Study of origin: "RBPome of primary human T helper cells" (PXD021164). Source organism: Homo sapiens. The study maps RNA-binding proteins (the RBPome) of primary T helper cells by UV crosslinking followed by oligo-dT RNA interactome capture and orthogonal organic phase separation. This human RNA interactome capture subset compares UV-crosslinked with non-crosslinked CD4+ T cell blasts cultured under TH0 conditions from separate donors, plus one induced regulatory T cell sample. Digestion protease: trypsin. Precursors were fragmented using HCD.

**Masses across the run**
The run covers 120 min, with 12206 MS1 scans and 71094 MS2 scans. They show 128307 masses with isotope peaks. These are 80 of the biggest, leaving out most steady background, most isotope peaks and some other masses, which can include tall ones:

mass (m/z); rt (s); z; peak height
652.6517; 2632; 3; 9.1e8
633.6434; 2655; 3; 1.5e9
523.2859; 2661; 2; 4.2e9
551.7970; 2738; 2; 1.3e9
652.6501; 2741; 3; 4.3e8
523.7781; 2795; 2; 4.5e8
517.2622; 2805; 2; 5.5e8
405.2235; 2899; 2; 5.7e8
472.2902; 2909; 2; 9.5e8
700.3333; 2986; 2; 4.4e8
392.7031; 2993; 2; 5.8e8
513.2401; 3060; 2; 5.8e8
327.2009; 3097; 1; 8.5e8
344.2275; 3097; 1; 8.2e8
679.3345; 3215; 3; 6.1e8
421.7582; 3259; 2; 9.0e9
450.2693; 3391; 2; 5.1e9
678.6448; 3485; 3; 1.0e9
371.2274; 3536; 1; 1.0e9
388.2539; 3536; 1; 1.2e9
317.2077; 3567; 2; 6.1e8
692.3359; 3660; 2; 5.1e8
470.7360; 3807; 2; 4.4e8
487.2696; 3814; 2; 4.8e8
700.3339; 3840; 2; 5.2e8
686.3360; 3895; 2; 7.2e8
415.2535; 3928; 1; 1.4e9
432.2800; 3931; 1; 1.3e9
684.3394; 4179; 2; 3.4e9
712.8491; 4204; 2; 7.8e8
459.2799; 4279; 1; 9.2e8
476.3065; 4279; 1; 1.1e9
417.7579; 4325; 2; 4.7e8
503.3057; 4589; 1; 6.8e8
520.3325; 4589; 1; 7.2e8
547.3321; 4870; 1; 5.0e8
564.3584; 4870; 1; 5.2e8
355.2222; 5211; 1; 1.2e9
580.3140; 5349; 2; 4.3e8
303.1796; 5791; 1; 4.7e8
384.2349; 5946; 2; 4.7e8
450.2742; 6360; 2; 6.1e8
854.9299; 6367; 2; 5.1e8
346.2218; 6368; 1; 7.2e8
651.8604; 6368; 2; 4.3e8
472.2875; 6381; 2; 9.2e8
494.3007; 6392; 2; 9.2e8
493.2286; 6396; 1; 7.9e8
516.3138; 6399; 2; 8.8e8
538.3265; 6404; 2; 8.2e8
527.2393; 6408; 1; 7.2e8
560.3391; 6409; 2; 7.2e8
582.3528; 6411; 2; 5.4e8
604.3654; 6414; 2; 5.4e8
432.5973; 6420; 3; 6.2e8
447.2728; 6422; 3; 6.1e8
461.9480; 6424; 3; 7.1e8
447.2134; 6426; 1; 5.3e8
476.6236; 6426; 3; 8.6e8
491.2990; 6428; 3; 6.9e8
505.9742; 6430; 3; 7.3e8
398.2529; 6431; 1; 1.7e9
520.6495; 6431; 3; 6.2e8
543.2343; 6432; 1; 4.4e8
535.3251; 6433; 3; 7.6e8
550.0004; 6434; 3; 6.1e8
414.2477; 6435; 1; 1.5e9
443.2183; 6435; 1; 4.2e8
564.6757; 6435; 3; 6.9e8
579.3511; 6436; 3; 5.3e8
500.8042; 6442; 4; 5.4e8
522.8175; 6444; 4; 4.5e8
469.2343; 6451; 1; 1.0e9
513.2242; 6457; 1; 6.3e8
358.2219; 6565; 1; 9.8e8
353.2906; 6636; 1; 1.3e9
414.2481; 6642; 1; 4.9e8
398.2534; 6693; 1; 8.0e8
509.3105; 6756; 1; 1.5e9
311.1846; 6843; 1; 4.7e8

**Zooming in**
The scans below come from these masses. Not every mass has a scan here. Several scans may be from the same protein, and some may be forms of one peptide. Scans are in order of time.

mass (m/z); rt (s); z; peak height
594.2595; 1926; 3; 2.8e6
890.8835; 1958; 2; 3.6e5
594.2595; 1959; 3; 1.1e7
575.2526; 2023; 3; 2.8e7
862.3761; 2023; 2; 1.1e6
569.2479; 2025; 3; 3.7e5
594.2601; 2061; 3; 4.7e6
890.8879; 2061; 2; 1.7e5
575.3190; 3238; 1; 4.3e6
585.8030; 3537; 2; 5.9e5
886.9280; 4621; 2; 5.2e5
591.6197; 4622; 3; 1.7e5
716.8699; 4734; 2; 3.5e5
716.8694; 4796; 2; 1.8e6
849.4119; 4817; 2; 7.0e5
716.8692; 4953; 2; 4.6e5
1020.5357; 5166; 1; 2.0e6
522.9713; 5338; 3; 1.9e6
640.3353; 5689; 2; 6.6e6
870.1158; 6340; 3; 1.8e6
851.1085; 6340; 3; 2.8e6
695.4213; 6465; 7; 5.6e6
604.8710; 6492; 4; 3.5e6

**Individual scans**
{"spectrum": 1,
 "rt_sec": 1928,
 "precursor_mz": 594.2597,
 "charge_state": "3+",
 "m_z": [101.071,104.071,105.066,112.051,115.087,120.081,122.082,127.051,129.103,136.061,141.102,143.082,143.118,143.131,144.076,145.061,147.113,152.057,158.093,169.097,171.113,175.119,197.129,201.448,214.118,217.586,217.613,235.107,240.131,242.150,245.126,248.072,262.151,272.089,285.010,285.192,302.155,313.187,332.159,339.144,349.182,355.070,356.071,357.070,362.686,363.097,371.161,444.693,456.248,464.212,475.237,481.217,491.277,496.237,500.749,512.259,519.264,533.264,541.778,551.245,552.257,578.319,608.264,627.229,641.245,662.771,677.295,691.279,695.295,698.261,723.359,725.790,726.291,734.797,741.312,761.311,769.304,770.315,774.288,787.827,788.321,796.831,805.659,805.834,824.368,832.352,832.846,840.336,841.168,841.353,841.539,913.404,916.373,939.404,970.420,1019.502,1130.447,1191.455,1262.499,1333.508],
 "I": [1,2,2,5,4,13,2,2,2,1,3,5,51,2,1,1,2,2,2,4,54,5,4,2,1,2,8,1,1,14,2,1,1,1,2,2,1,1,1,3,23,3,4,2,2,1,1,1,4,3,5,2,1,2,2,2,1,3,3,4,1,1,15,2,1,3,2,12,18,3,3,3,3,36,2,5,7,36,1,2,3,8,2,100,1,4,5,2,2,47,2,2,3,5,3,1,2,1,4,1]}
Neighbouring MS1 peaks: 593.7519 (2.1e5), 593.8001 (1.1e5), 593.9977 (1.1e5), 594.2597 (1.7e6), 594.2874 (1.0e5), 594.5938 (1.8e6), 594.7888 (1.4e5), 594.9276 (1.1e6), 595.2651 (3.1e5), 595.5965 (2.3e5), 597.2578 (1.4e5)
Fragment ions: internal-AA-CO = 115.09 | imm F = 120.08 | internal-SG-H2O = 127.05 | internal-AA = 143.08 | a2 = 143.12 | internal-SG = 145.06 | y1-NH3 = 158.09 | b2 = 171.11 | y1 = 175.12 | internal-AAA = 214.12 | internal-FS = 235.11 | b3 = 242.15 | y2-NH3 = 245.13 | y2 = 262.15 | a4 = 285.19 | b4 = 313.19 | y3-NH3 = 332.16 | y7-H2O^2 = 339.14 | y3 = 349.18 | y4 = 464.21 | y5 = 551.25 | y6 = 608.26 | y12^2 = 662.77 | y13^2 = 691.28 | y7 = 695.30 | y14-H2O^2 = 725.79 | y14-NH3^2 = 726.29 | y14^2 = 734.80 | y15-H2O^2 = 761.31 | y15^2 = 770.32 | y16-H2O^2 = 796.83 | y16^2 = 805.83 | y17-H2O^2 = 832.35 | y17-NH3^2 = 832.85 | y17^2 = 841.35 | y9 = 913.40 | b10 = 939.40 | y10 = 970.42 | y11 = 1130.45
Top candidate: VAAASGH[Carbamidomethyl]C[Carbamidomethyl]GAFSGSDSSR, 0.90
Protein: Constitutive coactivator of PPAR-gamma-like protein 1 (FAM120A, Q9NZB2)

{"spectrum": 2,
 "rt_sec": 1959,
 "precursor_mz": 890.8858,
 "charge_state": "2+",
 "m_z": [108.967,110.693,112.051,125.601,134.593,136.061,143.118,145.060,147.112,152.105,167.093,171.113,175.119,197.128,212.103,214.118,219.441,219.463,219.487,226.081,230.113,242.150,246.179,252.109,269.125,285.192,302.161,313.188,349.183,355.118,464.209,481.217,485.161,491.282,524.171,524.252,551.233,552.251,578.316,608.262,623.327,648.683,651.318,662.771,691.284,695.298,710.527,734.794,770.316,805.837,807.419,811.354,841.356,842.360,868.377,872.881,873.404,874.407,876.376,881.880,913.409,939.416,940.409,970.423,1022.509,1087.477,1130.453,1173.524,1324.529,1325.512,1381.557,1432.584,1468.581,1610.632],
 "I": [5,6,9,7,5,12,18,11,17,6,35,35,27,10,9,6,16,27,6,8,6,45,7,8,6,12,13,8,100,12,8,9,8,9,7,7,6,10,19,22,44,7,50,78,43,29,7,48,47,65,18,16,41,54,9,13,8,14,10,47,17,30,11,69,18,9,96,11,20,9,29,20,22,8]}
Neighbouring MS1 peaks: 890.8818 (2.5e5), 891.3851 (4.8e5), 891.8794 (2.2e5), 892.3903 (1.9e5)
Same neutral mass as scan 1, in a different charge state. The peaks in common include scan 1's y10, y11, y12^2, y13^2, y14^2, y15^2, y16^2 and y17^2.
Fragment ions: a2 = 143.12 | internal-SG = 145.06 | b2 = 171.11 | y1 = 175.12 | internal-AAS-H2O = 212.10 | internal-AAA = 214.12 | internal-AAS = 230.11 | b3 = 242.15 | internal-GH[Carbamidomethyl] = 252.11 | a4 = 285.19 | b4 = 313.19 | y3 = 349.18 | internal-H[Carbamidomethyl]C[Carbamidomethyl] = 355.12 | y4 = 464.21 | y5 = 551.23 | y6 = 608.26 | a7 = 623.33 | b7 = 651.32 | y12^2 = 662.77 | y13^2 = 691.28 | y7 = 695.30 | y14^2 = 734.79 | y15^2 = 770.32 | y16^2 = 805.84 | b8 = 811.35 | y17^2 = 841.36 | y8 = 842.36 | b9 = 868.38 | parent-H2O^2 = 881.88 | y9 = 913.41 | b10 = 939.42 | y10 = 970.42 | y11 = 1130.45 | b12 = 1173.52 | y12 = 1324.53 | y13 = 1381.56 | b15 = 1432.58 | y14 = 1468.58 | y16 = 1610.63
Top candidate: VAAASGH[Carbamidomethyl]C[Carbamidomethyl]GAFSGSDSSR, 0.90
Protein: Constitutive coactivator of PPAR-gamma-like protein 1 (FAM120A, Q9NZB2)

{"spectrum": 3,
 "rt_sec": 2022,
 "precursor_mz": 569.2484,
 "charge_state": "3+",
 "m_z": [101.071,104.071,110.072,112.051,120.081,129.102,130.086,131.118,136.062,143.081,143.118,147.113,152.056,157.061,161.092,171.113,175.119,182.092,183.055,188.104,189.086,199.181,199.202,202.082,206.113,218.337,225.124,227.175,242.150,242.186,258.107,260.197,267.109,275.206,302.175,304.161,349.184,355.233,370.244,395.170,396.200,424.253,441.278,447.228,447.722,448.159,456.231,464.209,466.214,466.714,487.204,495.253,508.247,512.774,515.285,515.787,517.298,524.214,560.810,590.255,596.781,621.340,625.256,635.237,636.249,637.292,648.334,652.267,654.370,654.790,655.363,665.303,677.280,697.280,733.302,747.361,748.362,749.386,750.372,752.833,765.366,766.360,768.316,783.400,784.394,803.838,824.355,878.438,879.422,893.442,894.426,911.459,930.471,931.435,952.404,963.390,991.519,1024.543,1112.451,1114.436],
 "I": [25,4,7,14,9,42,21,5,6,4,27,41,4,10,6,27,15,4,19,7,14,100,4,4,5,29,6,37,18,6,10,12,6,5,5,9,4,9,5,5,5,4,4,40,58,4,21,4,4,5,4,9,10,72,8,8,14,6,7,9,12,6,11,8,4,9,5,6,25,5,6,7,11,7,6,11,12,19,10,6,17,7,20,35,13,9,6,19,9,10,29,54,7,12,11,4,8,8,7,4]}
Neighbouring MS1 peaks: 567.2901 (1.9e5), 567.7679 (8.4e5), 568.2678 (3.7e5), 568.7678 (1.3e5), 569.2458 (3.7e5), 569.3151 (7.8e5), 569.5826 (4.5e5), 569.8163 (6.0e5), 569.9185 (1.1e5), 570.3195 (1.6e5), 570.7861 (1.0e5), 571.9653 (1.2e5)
Fragment ions: imm H = 110.07 | imm F = 120.08 | a2 = 143.12 | b2 = 171.11 | y1 = 175.12 | b3 = 242.15 | y3 = 349.18 | y4 = 464.21 | y6 = 590.26 | y12^2 = 625.26 | y7 = 677.28 | y14^2 = 697.28 | y16^2 = 768.32 | y17^2 = 803.84 | y8 = 824.36 | y10 = 952.40 | y11 = 1112.45
Top candidate: VAAASGHC[Carbamidomethyl]GAFSGS[Dehydrated]DSSR, 0.20 / VAAASGHC[Carbamidomethyl]GAFSGSD[Dehydrated]SSR, 0.10 / VAAASGHC[Carbamidomethyl]GAFS[Dehydrated]GSDSSR, 0.05
Protein: Constitutive coactivator of PPAR-gamma-like protein 1 (FAM120A, Q9NZB2), if the peptide is right

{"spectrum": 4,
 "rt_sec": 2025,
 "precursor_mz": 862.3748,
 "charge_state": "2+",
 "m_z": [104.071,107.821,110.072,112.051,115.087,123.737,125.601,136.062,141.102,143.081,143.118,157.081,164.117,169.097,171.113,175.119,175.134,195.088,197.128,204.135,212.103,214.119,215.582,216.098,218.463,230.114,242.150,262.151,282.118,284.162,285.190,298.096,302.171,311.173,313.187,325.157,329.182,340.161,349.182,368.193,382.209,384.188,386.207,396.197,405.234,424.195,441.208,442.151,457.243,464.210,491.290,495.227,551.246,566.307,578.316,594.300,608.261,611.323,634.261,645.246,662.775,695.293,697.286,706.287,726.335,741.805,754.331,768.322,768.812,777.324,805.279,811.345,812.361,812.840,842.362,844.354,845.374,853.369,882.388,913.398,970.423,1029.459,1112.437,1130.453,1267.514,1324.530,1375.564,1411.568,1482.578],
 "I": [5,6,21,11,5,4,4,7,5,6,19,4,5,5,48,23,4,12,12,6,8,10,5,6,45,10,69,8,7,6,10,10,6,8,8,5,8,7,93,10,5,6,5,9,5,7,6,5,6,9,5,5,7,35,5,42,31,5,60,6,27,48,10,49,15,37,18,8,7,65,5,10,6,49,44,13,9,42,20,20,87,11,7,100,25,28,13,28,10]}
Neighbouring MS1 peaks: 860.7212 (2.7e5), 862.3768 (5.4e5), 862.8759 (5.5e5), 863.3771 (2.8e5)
Against scan 2, the neutral mass is about 57.02 Da lighter. Recurring here: scan 2's y4, y5, y6, y7, y8, y9, y10 and y11. Shifted by that mass: that scan's b7 to 594.30, b8 to 754.33, b9 to 811.35, b10 to 882.39, b15 to 1375.56.
Fragment ions: imm H = 110.07 | internal-AA-CO = 115.09 | internal-AA = 143.08 | a2 = 143.12 | b2 = 171.11 | y1 = 175.12 | internal-GH = 195.09 | internal-AAS-H2O = 212.10 | internal-AAA = 214.12 | internal-ASG = 216.10 | internal-AAS = 230.11 | b3 = 242.15 | y2 = 262.15 | internal-SGH = 282.12 | a4 = 285.19 | internal-HC[Carbamidomethyl] = 298.10 | b4 = 313.19 | y3 = 349.18 | b5-H2O = 382.21 | internal-SGHC[Carbamidomethyl] = 442.15 | b6 = 457.24 | y4 = 464.21 | y5 = 551.25 | a7 = 566.31 | b7 = 594.30 | y6 = 608.26 | y12^2 = 634.26 | y13^2 = 662.78 | y7 = 695.29 | y14-H2O^2 = 697.29 | y14^2 = 706.29 | a8 = 726.34 | y15^2 = 741.81 | b8 = 754.33 | y16-H2O^2 = 768.32 | y16-NH3^2 = 768.81 | y16^2 = 777.32 | b9 = 811.35 | y17^2 = 812.84 | y8 = 842.36 | parent-H2O^2 = 853.37 | b10 = 882.39 | y9 = 913.40 | y10 = 970.42 | b11 = 1029.46 | y11-H2O = 1112.44 | y11 = 1130.45 | y12 = 1267.51 | y13 = 1324.53 | b15 = 1375.56 | y14 = 1411.57
Top candidate: VAAASGHC[Carbamidomethyl]GAFSGSDSSR, 0.99
Protein: Constitutive coactivator of PPAR-gamma-like protein 1 (FAM120A, Q9NZB2)

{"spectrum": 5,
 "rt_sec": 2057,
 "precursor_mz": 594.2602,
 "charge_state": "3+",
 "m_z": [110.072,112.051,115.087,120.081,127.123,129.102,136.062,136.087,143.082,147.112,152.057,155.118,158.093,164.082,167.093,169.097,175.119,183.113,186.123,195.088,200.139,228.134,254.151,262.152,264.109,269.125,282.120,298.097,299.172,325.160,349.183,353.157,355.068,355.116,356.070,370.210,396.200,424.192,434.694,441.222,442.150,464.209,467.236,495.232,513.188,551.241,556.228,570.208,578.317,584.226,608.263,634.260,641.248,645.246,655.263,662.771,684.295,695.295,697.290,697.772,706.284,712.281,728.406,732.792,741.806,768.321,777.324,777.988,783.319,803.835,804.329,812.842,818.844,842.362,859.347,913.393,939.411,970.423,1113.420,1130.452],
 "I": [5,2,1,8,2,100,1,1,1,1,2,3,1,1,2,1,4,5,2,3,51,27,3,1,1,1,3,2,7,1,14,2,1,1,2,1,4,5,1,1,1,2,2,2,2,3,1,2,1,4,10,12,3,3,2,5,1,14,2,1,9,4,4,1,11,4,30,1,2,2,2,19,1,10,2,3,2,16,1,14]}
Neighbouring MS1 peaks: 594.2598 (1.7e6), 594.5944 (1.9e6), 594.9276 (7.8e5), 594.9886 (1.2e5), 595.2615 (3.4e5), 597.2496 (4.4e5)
Same precursor as scan 1, but 2 min later. A modification may sit on another residue here, which would move the fragments between the two sites. Recurring here: that scan's y3, y4, y5, y6, y7, y9, y10 and y11.
Fragment ions: imm H = 110.07 | internal-AA-CO = 115.09 | imm F = 120.08 | a1 = 129.10 | internal-AA = 143.08 | y1-NH3 = 158.09 | internal-GH-CO = 167.09 | y1 = 175.12 | internal-GH = 195.09 | a2 = 200.14 | b2 = 228.13 | y2 = 262.15 | internal-SGH-H2O = 264.11 | internal-SGH = 282.12 | internal-HC[Carbamidomethyl] = 298.10 | b3 = 299.17 | y3 = 349.18 | internal-ASGH = 353.16 | internal-GHC[Carbamidomethyl] = 355.12 | b4 = 370.21 | b9^2 = 434.69 | internal-SGHC[Carbamidomethyl] = 442.15 | y4 = 464.21 | y5 = 551.24 | y6 = 608.26 | y12^2 = 634.26 | y13^2 = 662.77 | y7 = 695.30 | y14-NH3^2 = 697.77 | y14^2 = 706.28 | y15-H2O^2 = 732.79 | y15^2 = 741.81 | y16-H2O^2 = 768.32 | y16^2 = 777.32 | b17^2 = 803.84 | y17-NH3^2 = 804.33 | y17^2 = 812.84 | y8 = 842.36 | y9 = 913.39 | b10 = 939.41 | y10 = 970.42 | y11-NH3 = 1113.42 | y11 = 1130.45
Top candidate: [Carbamidomethyl]-VAAASGHC[Carbamidomethyl]GAFSGSDSSR, 0.85
Protein: Constitutive coactivator of PPAR-gamma-like protein 1 (FAM120A, Q9NZB2)

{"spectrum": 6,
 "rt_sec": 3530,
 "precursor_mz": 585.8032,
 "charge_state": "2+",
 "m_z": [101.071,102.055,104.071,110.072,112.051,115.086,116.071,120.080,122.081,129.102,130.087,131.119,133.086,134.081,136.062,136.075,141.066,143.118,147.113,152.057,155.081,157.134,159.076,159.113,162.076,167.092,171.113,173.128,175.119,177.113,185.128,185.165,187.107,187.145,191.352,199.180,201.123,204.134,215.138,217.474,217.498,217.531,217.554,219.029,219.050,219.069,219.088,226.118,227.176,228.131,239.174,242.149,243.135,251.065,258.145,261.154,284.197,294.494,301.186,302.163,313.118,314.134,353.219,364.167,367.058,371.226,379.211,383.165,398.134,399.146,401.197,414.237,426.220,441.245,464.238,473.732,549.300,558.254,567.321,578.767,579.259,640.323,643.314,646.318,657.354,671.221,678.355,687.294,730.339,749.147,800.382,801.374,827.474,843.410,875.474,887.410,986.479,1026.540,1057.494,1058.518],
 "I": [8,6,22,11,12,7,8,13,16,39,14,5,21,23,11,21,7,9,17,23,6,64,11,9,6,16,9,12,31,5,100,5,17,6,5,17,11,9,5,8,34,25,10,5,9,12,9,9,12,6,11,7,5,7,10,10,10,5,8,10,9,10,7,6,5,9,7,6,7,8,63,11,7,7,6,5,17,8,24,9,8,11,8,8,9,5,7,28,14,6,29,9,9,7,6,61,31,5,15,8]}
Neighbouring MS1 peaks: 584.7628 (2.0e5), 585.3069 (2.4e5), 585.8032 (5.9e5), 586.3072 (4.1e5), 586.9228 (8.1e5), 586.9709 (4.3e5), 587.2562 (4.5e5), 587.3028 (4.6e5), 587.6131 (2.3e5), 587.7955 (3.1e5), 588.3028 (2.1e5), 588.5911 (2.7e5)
Fragment ions: imm E = 102.06 | y1-H2O = 129.10 | y1-NH3 = 130.09 | y1 = 147.11 | a2 = 157.13 | b2 = 185.13 | internal-AVS = 258.15 | y2 = 261.15 | b3 = 284.20 | b4-H2O = 353.22 | b4 = 371.23 | y5 = 558.25 | y6 = 687.29 | y7 = 800.38 | y8 = 887.41 | y9 = 986.48
Top candidate: IAVSIED[Dehydrated]EANK, 0.65 / IAVSIEDE[Dehydrated]ANK, 0.20
Protein: Constitutive coactivator of PPAR-gamma-like protein 1 (FAM120A, Q9NZB2)

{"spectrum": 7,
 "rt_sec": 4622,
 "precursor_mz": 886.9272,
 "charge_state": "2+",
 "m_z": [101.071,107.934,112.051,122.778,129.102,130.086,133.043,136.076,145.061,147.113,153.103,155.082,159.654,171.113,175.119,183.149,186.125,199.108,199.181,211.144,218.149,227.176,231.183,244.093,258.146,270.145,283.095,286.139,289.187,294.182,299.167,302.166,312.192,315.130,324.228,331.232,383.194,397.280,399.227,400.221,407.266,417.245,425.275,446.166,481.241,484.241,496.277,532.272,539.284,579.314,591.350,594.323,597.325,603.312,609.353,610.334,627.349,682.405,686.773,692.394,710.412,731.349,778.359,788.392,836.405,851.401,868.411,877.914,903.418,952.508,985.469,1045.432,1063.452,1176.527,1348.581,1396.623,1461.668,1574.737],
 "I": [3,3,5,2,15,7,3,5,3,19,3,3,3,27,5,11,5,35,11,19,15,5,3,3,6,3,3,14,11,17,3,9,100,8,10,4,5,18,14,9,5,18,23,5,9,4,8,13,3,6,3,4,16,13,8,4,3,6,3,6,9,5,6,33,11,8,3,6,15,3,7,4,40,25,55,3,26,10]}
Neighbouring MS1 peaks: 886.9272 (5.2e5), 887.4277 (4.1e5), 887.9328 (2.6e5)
Fragment ions: imm Q = 101.07 | y1-H2O = 129.10 | y1-NH3 = 130.09 | imm C(cam) = 133.04 | y1 = 147.11 | a2 = 171.11 | internal-PL-CO = 183.15 | b2 = 199.11 | internal-LI-CO = 199.18 | internal-PL = 211.14 | y2 = 218.15 | internal-LI = 227.18 | internal-DQ = 244.09 | internal-ID[Carbamidomethyl]-CO = 258.15 | internal-ID[Carbamidomethyl] = 286.14 | y3 = 289.19 | b3-H2O = 294.18 | b3 = 312.19 | internal-QAD = 315.13 | internal-PLI = 324.23 | a4 = 397.28 | internal-LID[Carbamidomethyl] = 399.23 | y4-NH3 = 400.22 | b4-H2O = 407.27 | y4 = 417.25 | b4 = 425.28 | internal-PLID[Carbamidomethyl] = 496.28 | y5 = 532.27 | b5-H2O = 579.31 | b5 = 597.33 | y6 = 603.31 | b6-H2O = 692.39 | b6 = 710.41 | y8 = 788.39 | y15^2 = 836.41 | parent-H2O^2 = 877.91 | y9 = 903.42 | b8 = 985.47 | y10-H2O = 1045.43 | y10 = 1063.45 | y11 = 1176.53 | y12 = 1348.58 | y13 = 1461.67 | y14 = 1574.74
Top candidate: TPLID[Carbamidomethyl]LC[Carbamidomethyl]DGQADQAAK, 0.90
Protein: Constitutive coactivator of PPAR-gamma-like protein 1 (FAM120A, Q9NZB2)

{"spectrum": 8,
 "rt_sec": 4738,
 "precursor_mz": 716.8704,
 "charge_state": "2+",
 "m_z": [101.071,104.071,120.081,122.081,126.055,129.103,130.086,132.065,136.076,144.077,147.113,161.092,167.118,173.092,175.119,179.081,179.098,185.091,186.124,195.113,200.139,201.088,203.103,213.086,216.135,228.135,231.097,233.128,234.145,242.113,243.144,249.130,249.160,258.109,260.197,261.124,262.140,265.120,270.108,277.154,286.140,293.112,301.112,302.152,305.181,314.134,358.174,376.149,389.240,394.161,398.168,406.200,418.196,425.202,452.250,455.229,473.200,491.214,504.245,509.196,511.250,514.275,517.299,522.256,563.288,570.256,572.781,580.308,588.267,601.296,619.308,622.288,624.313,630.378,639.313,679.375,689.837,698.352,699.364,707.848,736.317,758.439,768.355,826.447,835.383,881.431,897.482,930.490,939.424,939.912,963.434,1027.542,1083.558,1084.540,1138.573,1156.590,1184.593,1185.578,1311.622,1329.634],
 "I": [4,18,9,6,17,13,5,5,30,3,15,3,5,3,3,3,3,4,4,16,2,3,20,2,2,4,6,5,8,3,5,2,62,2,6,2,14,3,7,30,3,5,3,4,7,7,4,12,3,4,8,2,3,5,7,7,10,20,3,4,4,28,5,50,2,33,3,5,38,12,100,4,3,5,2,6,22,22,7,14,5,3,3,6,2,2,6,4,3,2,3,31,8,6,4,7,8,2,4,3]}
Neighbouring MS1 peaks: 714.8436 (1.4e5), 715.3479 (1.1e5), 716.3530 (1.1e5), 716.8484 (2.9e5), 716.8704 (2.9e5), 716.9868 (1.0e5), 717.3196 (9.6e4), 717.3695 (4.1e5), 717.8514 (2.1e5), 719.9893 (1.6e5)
Fragment ions: imm Q = 101.07 | y1-H2O = 129.10 | y1-NH3 = 130.09 | imm Y = 136.08 | y1 = 147.11 | a2 = 249.16 | y2 = 260.20 | b2 = 277.15 | y3 = 389.24 | internal-PD[Carbamidomethyl]Q = 398.17 | b3 = 406.20 | internal-PD[Carbamidomethyl]QL = 511.25 | y8^2 = 514.28 | y4 = 517.30 | y5 = 630.38 | internal-PD[Carbamidomethyl]QLQ = 639.31 | y6 = 758.44 | internal-PD[Carbamidomethyl]QLQE = 768.36 | y7 = 930.49 | y8 = 1027.54 | y9-H2O = 1138.57 | y9 = 1156.59
Top candidate: LYEPD[Carbamidomethyl]QLQELK, 0.90
Protein: Constitutive coactivator of PPAR-gamma-like protein 1 (FAM120A, Q9NZB2)

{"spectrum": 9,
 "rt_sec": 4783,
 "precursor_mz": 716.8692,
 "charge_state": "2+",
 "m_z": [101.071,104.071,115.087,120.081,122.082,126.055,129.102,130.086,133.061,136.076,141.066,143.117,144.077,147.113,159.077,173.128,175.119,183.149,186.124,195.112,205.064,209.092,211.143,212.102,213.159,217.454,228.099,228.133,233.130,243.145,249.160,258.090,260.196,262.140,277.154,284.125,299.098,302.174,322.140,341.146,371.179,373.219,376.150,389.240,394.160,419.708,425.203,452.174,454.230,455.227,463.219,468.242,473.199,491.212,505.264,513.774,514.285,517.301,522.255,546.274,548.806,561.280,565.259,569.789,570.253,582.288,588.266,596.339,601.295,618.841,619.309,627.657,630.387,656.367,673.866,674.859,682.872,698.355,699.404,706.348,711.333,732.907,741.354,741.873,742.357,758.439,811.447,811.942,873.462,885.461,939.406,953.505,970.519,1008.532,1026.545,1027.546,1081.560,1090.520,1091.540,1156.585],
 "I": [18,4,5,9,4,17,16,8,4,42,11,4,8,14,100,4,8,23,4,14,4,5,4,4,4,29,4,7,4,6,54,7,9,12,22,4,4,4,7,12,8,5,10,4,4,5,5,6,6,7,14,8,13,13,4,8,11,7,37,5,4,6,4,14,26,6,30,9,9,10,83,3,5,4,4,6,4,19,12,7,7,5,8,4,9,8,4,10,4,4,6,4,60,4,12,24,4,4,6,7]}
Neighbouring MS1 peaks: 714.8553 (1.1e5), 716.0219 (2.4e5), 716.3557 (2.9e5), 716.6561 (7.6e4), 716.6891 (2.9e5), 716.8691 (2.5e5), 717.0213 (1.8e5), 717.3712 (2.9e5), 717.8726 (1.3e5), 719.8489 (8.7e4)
The same precursor as scan 8. A modification may sit on another residue here, which would move the fragments between the two sites. Shared peaks include that scan's b2, y1, y2, y3, y4, y5, y6 and y9.
Fragment ions: imm Q = 101.07 | y1-H2O = 129.10 | y1-NH3 = 130.09 | imm Y = 136.08 | y1 = 147.11 | a2 = 249.16 | y2 = 260.20 | b2 = 277.15 | internal-PDQ = 341.15 | y3 = 389.24 | internal-PDQL = 454.23 | b3 = 463.22 | y4 = 517.30 | y9-H2O^2 = 569.79 | internal-PDQLQ = 582.29 | y5 = 630.39 | internal-PDQLQE = 711.33 | y6 = 758.44 | y7 = 873.46 | y8-NH3 = 953.51 | y8 = 970.52 | y9 = 1156.59
Top candidate: LYE[Carbamidomethyl]PDQLQELK, 0.75
Protein: Constitutive coactivator of PPAR-gamma-like protein 1 (FAM120A, Q9NZB2), if the peptide is right

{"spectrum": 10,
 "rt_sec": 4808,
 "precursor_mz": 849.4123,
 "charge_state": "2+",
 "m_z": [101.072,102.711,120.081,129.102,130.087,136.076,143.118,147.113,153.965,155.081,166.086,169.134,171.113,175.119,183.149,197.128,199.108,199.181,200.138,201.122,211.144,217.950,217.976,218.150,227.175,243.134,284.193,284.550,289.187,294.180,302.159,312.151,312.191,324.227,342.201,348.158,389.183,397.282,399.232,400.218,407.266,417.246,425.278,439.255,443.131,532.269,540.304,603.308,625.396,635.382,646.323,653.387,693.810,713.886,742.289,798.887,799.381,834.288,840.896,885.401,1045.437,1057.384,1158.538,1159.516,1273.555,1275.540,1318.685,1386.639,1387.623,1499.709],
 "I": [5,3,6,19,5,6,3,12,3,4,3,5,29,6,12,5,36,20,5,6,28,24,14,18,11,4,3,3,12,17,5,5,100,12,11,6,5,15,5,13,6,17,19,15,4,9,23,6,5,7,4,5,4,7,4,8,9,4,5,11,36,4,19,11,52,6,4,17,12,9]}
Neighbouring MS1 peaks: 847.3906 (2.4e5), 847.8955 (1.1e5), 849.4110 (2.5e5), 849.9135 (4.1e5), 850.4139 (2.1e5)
Compared with scan 7, this peptide measures about 75.03 Da lighter. Shared peaks include that scan's b3, b4, y1, y2, y3, y4, y5 and y6. Shifted by that mass, divided by the ion's charge: that scan's y12 to 1273.56, y13 to 1386.64, y14 to 1499.71, y15^2 to 798.89.
Fragment ions: imm Q = 101.07 | y1-H2O = 129.10 | y1-NH3 = 130.09 | y1 = 147.11 | a2 = 171.11 | internal-PL-CO = 183.15 | b2 = 199.11 | internal-LI-CO = 199.18 | y2-H2O = 200.14 | y2-NH3 = 201.12 | internal-PL = 211.14 | y2 = 218.15 | internal-LI = 227.18 | a3 = 284.19 | y3 = 289.19 | b3-H2O = 294.18 | b3 = 312.19 | internal-PLI = 324.23 | internal-LID = 342.20 | a4 = 397.28 | y4-H2O = 399.23 | y4-NH3 = 400.22 | b4-H2O = 407.27 | y4 = 417.25 | b4 = 425.28 | internal-PLID = 439.26 | y5 = 532.27 | b5 = 540.30 | y6 = 603.31 | a6 = 625.40 | b6-H2O = 635.38 | b6 = 653.39 | y13^2 = 693.81 | y15^2 = 798.89 | parent-NH3^2 = 840.90 | y9 = 885.40 | y10 = 1045.44 | y12 = 1273.56 | y13 = 1386.64 | y14 = 1499.71
Top candidate: TPLIDLC[Carbamidomethyl]D[Dehydrated]GQADQAAK, 0.85
Protein: Constitutive coactivator of PPAR-gamma-like protein 1 (FAM120A, Q9NZB2)

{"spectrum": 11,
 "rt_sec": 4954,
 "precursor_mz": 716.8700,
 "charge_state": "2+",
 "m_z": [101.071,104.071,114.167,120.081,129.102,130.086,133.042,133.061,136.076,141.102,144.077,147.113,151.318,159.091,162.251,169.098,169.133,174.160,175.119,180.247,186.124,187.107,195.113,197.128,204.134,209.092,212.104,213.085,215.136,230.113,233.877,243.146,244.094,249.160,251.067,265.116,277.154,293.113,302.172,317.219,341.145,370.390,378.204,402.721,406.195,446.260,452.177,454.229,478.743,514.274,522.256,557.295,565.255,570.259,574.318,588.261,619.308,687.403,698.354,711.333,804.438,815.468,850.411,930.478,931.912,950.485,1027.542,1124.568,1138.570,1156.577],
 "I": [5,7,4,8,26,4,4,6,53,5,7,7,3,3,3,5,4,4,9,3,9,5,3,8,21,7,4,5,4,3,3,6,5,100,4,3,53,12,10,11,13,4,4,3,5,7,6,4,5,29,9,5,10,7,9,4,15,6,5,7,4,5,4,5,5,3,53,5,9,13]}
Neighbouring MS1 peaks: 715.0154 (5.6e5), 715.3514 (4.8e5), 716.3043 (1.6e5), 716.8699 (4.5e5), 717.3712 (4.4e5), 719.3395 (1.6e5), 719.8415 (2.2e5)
Fragment ions: imm Q = 101.07 | imm Y = 136.08 | y1-H2O = 186.12 | y1-NH3 = 187.11 | y1 = 204.13 | internal-PD = 213.09 | internal-DQ = 244.09 | a2 = 249.16 | internal-YE-CO = 265.12 | b2 = 277.15 | internal-YE = 293.11 | y2 = 317.22 | internal-PDQ = 341.15 | a3 = 378.20 | b3 = 406.20 | y3 = 446.26 | internal-PDQL = 454.23 | y8^2 = 514.27 | y4-NH3 = 557.30 | y4 = 574.32 | y5 = 687.40 | internal-PDQLQE = 711.33 | y6 = 815.47 | y8 = 1027.54 | y9-H2O = 1138.57 | y9 = 1156.58
Top candidate: LYEPDQLQELK[Carbamidomethyl], 0.40 / LYEPDQLQE[Carbamidomethyl]LK, 0.20
Protein: Constitutive coactivator of PPAR-gamma-like protein 1 (FAM120A, Q9NZB2), if the peptide is right

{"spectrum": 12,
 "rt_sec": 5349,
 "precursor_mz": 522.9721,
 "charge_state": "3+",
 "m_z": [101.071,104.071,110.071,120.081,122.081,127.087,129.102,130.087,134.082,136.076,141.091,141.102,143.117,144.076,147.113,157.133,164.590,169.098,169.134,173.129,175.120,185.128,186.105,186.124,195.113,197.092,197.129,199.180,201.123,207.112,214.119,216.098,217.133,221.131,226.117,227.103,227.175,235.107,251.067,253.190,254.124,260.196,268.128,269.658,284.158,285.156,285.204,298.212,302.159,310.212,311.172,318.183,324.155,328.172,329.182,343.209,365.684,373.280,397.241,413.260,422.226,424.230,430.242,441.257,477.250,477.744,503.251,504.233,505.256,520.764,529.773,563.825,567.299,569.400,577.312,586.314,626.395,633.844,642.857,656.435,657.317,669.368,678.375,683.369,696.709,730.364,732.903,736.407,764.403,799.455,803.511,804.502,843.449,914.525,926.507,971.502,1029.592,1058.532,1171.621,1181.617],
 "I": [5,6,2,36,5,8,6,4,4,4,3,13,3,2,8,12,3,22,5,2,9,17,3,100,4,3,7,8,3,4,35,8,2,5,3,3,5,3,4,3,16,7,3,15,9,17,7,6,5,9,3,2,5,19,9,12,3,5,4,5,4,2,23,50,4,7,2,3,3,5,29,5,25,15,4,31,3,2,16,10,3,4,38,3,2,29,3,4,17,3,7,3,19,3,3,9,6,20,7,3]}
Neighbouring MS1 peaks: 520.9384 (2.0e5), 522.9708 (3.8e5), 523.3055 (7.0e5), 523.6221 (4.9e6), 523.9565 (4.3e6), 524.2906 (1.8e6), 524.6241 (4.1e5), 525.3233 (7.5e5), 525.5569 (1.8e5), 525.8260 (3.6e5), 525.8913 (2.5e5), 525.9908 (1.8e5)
Fragment ions: imm F = 120.08 | y1-H2O = 129.10 | y1-NH3 = 130.09 | a1 = 144.08 | y1 = 147.11 | b2^2 = 164.59 | b3^2 = 221.13 | y2 = 260.20 | b4^2 = 269.66 | internal-SPV = 284.16 | y5^2 = 285.20 | internal-PVI = 310.21 | b5^2 = 318.18 | internal-PPE = 324.16 | b2 = 328.17 | y3 = 373.28 | internal-SPVI = 397.24 | a3 = 413.26 | b3-NH3 = 424.23 | b3 = 441.26 | y10^2 = 563.83 | y5 = 569.40 | y6 = 656.44 | a6 = 736.41 | b6 = 764.40 | y7 = 803.51 | y8-H2O = 914.53 | y9 = 1029.59
Top candidate: [Carbamidomethyl]-NRLPPEFSPVIIK, 0.70
Protein: Constitutive coactivator of PPAR-gamma-like protein 1 (FAM120A, Q9NZB2), if the peptide is right

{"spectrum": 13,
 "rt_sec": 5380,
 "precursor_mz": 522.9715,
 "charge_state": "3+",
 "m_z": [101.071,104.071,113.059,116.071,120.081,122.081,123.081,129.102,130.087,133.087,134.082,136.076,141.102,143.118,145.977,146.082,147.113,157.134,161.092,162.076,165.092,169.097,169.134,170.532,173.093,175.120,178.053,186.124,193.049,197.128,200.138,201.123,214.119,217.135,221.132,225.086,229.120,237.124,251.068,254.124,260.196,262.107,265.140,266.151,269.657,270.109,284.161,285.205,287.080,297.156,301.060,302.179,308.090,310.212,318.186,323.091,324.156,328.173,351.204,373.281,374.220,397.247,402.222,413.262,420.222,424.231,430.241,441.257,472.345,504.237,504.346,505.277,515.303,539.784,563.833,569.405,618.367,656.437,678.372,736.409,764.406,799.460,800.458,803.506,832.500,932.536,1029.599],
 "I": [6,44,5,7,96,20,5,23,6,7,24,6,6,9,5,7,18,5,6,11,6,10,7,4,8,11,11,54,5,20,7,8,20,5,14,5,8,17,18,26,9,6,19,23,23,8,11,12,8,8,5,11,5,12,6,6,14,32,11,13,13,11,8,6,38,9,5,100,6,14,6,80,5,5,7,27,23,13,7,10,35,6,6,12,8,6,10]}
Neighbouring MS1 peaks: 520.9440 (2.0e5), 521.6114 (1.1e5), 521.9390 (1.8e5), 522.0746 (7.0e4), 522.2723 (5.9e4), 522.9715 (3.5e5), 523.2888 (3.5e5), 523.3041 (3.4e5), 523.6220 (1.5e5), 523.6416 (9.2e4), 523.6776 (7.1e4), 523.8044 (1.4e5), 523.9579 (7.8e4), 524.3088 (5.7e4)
Fragment ions: imm F = 120.08 | y1-H2O = 129.10 | y1-NH3 = 130.09 | y1 = 147.11 | b3^2 = 221.13 | y2 = 260.20 | internal-SPV-H2O = 266.15 | b4^2 = 269.66 | internal-SPV = 284.16 | y5^2 = 285.21 | internal-PVI = 310.21 | b5^2 = 318.19 | internal-PPE = 324.16 | b2 = 328.17 | y3 = 373.28 | internal-SPVI = 397.25 | a3 = 413.26 | b3-NH3 = 424.23 | b3 = 441.26 | y4 = 472.35 | y9^2 = 515.30 | y10^2 = 563.83 | y5 = 569.41 | y6 = 656.44 | a6 = 736.41 | b6 = 764.41 | y7 = 803.51 | y8 = 932.54 | y9 = 1029.60
Top candidate: [Carbamidomethyl]-NRLPPEFSPVIIK, 0.70
Protein: Constitutive coactivator of PPAR-gamma-like protein 1 (FAM120A, Q9NZB2), if the peptide is right

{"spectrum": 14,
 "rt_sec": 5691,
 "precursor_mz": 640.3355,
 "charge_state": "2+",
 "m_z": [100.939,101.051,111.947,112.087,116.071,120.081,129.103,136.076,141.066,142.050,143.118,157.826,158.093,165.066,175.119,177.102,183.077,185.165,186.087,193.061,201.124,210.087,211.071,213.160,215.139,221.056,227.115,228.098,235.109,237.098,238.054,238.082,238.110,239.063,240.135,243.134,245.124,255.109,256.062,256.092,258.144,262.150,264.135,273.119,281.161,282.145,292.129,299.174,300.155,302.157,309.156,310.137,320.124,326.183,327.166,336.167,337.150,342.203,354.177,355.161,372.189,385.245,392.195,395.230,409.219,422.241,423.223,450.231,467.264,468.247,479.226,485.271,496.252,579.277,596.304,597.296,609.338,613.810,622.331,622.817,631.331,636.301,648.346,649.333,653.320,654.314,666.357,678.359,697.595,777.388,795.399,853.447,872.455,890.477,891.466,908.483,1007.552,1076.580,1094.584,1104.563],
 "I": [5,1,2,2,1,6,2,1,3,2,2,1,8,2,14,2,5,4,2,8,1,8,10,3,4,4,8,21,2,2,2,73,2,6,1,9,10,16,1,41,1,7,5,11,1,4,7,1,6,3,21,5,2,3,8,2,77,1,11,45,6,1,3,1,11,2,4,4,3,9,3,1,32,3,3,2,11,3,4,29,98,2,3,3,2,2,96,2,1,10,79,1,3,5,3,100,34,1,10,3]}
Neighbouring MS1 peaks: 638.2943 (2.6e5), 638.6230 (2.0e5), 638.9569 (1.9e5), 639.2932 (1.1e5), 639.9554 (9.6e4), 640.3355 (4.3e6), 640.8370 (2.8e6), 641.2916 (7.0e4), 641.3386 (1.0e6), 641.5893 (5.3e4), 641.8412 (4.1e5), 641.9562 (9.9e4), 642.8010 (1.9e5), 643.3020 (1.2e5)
Fragment ions: imm R-NH3 = 112.09 | imm F = 120.08 | a1 = 158.09 | y1 = 175.12 | internal-VL-CO = 185.17 | b1 = 186.09 | internal-LS = 201.12 | internal-VL = 213.16 | internal-LE-CO = 215.14 | internal-SF = 235.11 | internal-GLS-H2O = 240.14 | internal-LE = 243.13 | a2 = 245.12 | b2-H2O = 255.11 | b2-NH3 = 256.09 | internal-GLS = 258.14 | y2 = 262.15 | b2 = 273.12 | internal-LEG-H2O = 282.15 | internal-LEG = 300.16 | internal-VLE = 342.20 | b3-H2O = 354.18 | b3-NH3 = 355.16 | b3 = 372.19 | y3-NH3 = 392.20 | y3 = 409.22 | b4-H2O = 467.26 | b4-NH3 = 468.25 | y4-NH3 = 479.23 | b4 = 485.27 | y4 = 496.25 | b5-H2O = 596.30 | y5 = 609.34 | parent-H2O^2 = 631.33 | y6-H2O = 648.35 | y6-NH3 = 649.33 | b6-H2O = 653.32 | b6-NH3 = 654.31 | y6 = 666.36 | y7-H2O = 777.39 | y7 = 795.40 | b8-H2O = 853.45 | y8-H2O = 890.48 | y8 = 908.48 | y9 = 1007.55 | y10-H2O = 1076.58 | y10 = 1094.58
Top candidate: [Carbamidomethyl]-QSVLEGLSFSR, 0.65
Protein: Constitutive coactivator of PPAR-gamma-like protein 1 (FAM120A, Q9NZB2), if the peptide is right

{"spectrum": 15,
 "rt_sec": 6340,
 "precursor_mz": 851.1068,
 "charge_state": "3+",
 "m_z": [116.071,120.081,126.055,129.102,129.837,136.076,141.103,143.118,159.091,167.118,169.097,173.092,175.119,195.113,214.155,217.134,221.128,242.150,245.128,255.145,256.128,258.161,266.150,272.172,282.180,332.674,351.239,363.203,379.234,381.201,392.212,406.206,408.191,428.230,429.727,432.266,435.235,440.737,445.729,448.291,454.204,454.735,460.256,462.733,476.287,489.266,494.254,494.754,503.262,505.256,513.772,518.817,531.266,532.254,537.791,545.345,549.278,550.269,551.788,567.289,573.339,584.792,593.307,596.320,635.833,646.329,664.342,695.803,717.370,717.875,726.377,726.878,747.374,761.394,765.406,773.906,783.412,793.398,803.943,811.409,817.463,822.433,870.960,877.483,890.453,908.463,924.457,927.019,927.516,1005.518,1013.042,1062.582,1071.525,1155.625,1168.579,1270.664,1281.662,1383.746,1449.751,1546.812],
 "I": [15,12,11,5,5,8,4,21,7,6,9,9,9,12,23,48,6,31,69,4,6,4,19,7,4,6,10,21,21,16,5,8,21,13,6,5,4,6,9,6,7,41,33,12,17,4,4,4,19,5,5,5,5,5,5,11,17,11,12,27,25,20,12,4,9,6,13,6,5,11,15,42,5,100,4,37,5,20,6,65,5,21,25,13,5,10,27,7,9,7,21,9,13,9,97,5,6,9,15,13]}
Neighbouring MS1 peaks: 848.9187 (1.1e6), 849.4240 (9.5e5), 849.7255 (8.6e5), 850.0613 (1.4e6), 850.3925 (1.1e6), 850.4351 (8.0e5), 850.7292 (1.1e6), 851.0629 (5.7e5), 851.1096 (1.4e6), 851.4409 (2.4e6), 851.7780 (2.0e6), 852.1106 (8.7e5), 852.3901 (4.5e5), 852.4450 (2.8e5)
Fragment ions: imm F = 120.08 | imm Y = 136.08 | internal-PA-CO = 141.10 | internal-PP-CO = 167.12 | internal-PA = 169.10 | y1 = 175.12 | internal-PP = 195.11 | y4-NH3^2 = 245.13 | y2-NH3 = 255.15 | internal-PAS = 256.13 | internal-PPA = 266.15 | y2 = 272.17 | internal-PAL = 282.18 | b6^2 = 332.67 | internal-PPPA = 363.20 | internal-PPAL = 379.23 | y7^2 = 381.20 | b7^2 = 406.21 | internal-PFY = 408.19 | y3 = 435.24 | b8-H2O^2 = 445.73 | b4 = 454.20 | b8^2 = 454.74 | internal-PPPPA = 460.26 | y8^2 = 462.73 | internal-PPPAL = 476.29 | b9-H2O^2 = 494.25 | b9-H2O^2 iso1 = 494.75 | b9^2 = 503.26 | b5-H2O = 549.28 | b10^2 = 551.79 | b5 = 567.29 | internal-PPPPAL = 573.34 | y10^2 = 584.79 | y5 = 593.31 | b12^2 = 635.83 | b6-H2O = 646.33 | b6 = 664.34 | y7 = 761.39 | y14^2 = 773.91 | a7 = 783.41 | b7-H2O = 793.40 | b7 = 811.41 | y15^2 = 822.43 | y16^2 = 870.96 | b8-H2O = 890.45 | b8 = 908.46 | y8 = 924.46 | b9 = 1005.52 | y9 = 1071.53 | y10 = 1168.58 | b12 = 1270.66 | y11 = 1281.66 | b13 = 1383.75 | y13 = 1449.75 | y14 = 1546.81
Top candidate: QSHTLPFPPPPALPFYPASAYPR, 0.99
Protein: Constitutive coactivator of PPAR-gamma-like protein 1 (FAM120A, Q9NZB2)

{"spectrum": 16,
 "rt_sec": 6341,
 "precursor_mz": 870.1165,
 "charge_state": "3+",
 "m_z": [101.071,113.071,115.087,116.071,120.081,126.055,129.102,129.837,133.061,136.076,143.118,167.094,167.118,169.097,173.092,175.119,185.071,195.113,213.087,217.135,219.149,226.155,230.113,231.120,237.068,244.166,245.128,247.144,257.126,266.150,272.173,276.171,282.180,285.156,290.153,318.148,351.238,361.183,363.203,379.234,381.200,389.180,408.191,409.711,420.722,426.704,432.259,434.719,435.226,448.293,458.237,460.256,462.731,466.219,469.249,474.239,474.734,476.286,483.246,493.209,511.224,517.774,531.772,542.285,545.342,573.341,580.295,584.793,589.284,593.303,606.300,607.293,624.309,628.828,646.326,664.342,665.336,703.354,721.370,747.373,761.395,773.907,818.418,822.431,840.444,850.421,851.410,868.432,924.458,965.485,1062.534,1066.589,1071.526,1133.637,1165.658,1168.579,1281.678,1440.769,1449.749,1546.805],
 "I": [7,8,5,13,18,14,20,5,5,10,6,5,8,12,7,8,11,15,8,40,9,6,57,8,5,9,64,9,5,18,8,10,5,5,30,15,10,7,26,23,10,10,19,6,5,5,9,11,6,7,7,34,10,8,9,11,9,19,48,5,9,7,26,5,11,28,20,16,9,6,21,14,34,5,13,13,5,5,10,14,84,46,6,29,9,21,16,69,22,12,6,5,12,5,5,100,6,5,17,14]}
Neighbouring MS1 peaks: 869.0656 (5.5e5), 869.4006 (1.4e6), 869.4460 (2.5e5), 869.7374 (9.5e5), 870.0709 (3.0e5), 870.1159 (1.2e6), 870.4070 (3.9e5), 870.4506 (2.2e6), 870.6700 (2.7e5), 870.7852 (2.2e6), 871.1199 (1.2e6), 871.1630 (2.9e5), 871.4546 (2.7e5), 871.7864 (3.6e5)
Relative to scan 15, this peptide measures about 57.03 Da heavier. Recurring here: that scan's y8^2, y9, y10, y10^2, y13, y14, y14^2 and y15^2. Shifted by that mass, divided by the ion's charge: that scan's b4 to 511.22, b5 to 624.31, b6 to 721.37, b6^2 to 361.18, b7 to 868.43.
Fragment ions: a1 = 101.07 | imm F = 120.08 | imm Y = 136.08 | internal-PP-CO = 167.12 | internal-PA = 169.10 | y1 = 175.12 | internal-PP = 195.11 | internal-ASA = 230.11 | y4-NH3^2 = 245.13 | internal-PPA = 266.15 | y2 = 272.17 | internal-PAL = 282.18 | b6^2 = 361.18 | internal-PPPA = 363.20 | internal-PPAL = 379.23 | y7^2 = 381.20 | internal-PFY = 408.19 | b7^2 = 434.72 | internal-PPPPA = 460.26 | y8^2 = 462.73 | b8-H2O^2 = 474.24 | b8-NH3^2 = 474.73 | internal-PPPAL = 476.29 | b8^2 = 483.25 | b4 = 511.22 | b9^2 = 531.77 | internal-PPPPAL = 573.34 | b10^2 = 580.30 | y10^2 = 584.79 | y5 = 593.30 | b5-H2O = 606.30 | b5 = 624.31 | b11^2 = 628.83 | y6-H2O = 646.33 | y6 = 664.34 | b6-H2O = 703.35 | b6 = 721.37 | y7 = 761.40 | y14^2 = 773.91 | y15^2 = 822.43 | b7-H2O = 850.42 | b7-NH3 = 851.41 | b7 = 868.43 | y8 = 924.46 | b8 = 965.49 | b9 = 1062.53 | y9 = 1071.53 | y10 = 1168.58 | b13 = 1440.77 | y13 = 1449.75 | y14 = 1546.81
Top candidate: QSH[Carbamidomethyl]TLPFPPPPALPFYPASAYPR, 0.50 / [Carbamidomethyl]-QSHTLPFPPPPALPFYPASAYPR, 0.20
Protein: Constitutive coactivator of PPAR-gamma-like protein 1 (FAM120A, Q9NZB2), if the peptide is right

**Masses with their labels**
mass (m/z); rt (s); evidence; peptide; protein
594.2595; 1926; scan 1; VAAASGH[Carbamidomethyl]C[Carbamidomethyl]GAFSGSDSSR; FAM120A
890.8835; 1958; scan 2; VAAASGH[Carbamidomethyl]C[Carbamidomethyl]GAFSGSDSSR; FAM120A
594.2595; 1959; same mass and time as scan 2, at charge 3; VAAASGH[Carbamidomethyl]C[Carbamidomethyl]GAFSGSDSSR; FAM120A
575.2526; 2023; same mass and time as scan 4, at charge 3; VAAASGHC[Carbamidomethyl]GAFSGSDSSR; FAM120A
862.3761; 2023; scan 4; VAAASGHC[Carbamidomethyl]GAFSGSDSSR; FAM120A
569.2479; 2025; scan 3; VAAASGHC[Carbamidomethyl]GAFSGS[Dehydrated]DSSR (only a guess); FAM120A, if the peptide is right
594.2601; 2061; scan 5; [Carbamidomethyl]-VAAASGHC[Carbamidomethyl]GAFSGSDSSR; FAM120A
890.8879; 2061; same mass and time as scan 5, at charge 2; [Carbamidomethyl]-VAAASGHC[Carbamidomethyl]GAFSGSDSSR; FAM120A
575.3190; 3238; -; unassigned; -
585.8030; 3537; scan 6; IAVSIED[Dehydrated]EANK (site uncertain); FAM120A
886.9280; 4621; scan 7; TPLID[Carbamidomethyl]LC[Carbamidomethyl]DGQADQAAK; FAM120A
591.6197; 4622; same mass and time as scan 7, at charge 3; TPLID[Carbamidomethyl]LC[Carbamidomethyl]DGQADQAAK; FAM120A
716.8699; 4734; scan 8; LYEPD[Carbamidomethyl]QLQELK; FAM120A
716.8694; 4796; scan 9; LYE[Carbamidomethyl]PDQLQELK (uncertain); FAM120A, if the peptide is right
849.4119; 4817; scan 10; TPLIDLC[Carbamidomethyl]D[Dehydrated]GQADQAAK; FAM120A
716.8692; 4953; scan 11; LYEPDQLQELK[Carbamidomethyl] (only a guess); FAM120A, if the peptide is right
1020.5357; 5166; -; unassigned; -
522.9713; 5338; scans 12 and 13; [Carbamidomethyl]-NRLPPEFSPVIIK (uncertain); FAM120A, if the peptide is right
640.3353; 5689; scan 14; [Carbamidomethyl]-QSVLEGLSFSR (uncertain); FAM120A, if the peptide is right
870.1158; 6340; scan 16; QSH[Carbamidomethyl]TLPFPPPPALPFYPASAYPR (uncertain); FAM120A, if the peptide is right
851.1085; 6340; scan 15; QSHTLPFPPPPALPFYPASAYPR; FAM120A
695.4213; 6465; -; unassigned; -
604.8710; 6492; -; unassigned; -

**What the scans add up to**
- Scans 1, 2, 4, 5, 6, 7, 8, 10 and 15: 5 peptides of Constitutive coactivator of PPAR-gamma-like protein 1 (FAM120A, Q9NZB2). These scans cover residues 583-593, 748-758, 819-834, 851-873 and 912-929 of its 1118 residues. Scans 3, 9, 11, 12, 13, 14 and 16 may belong here too.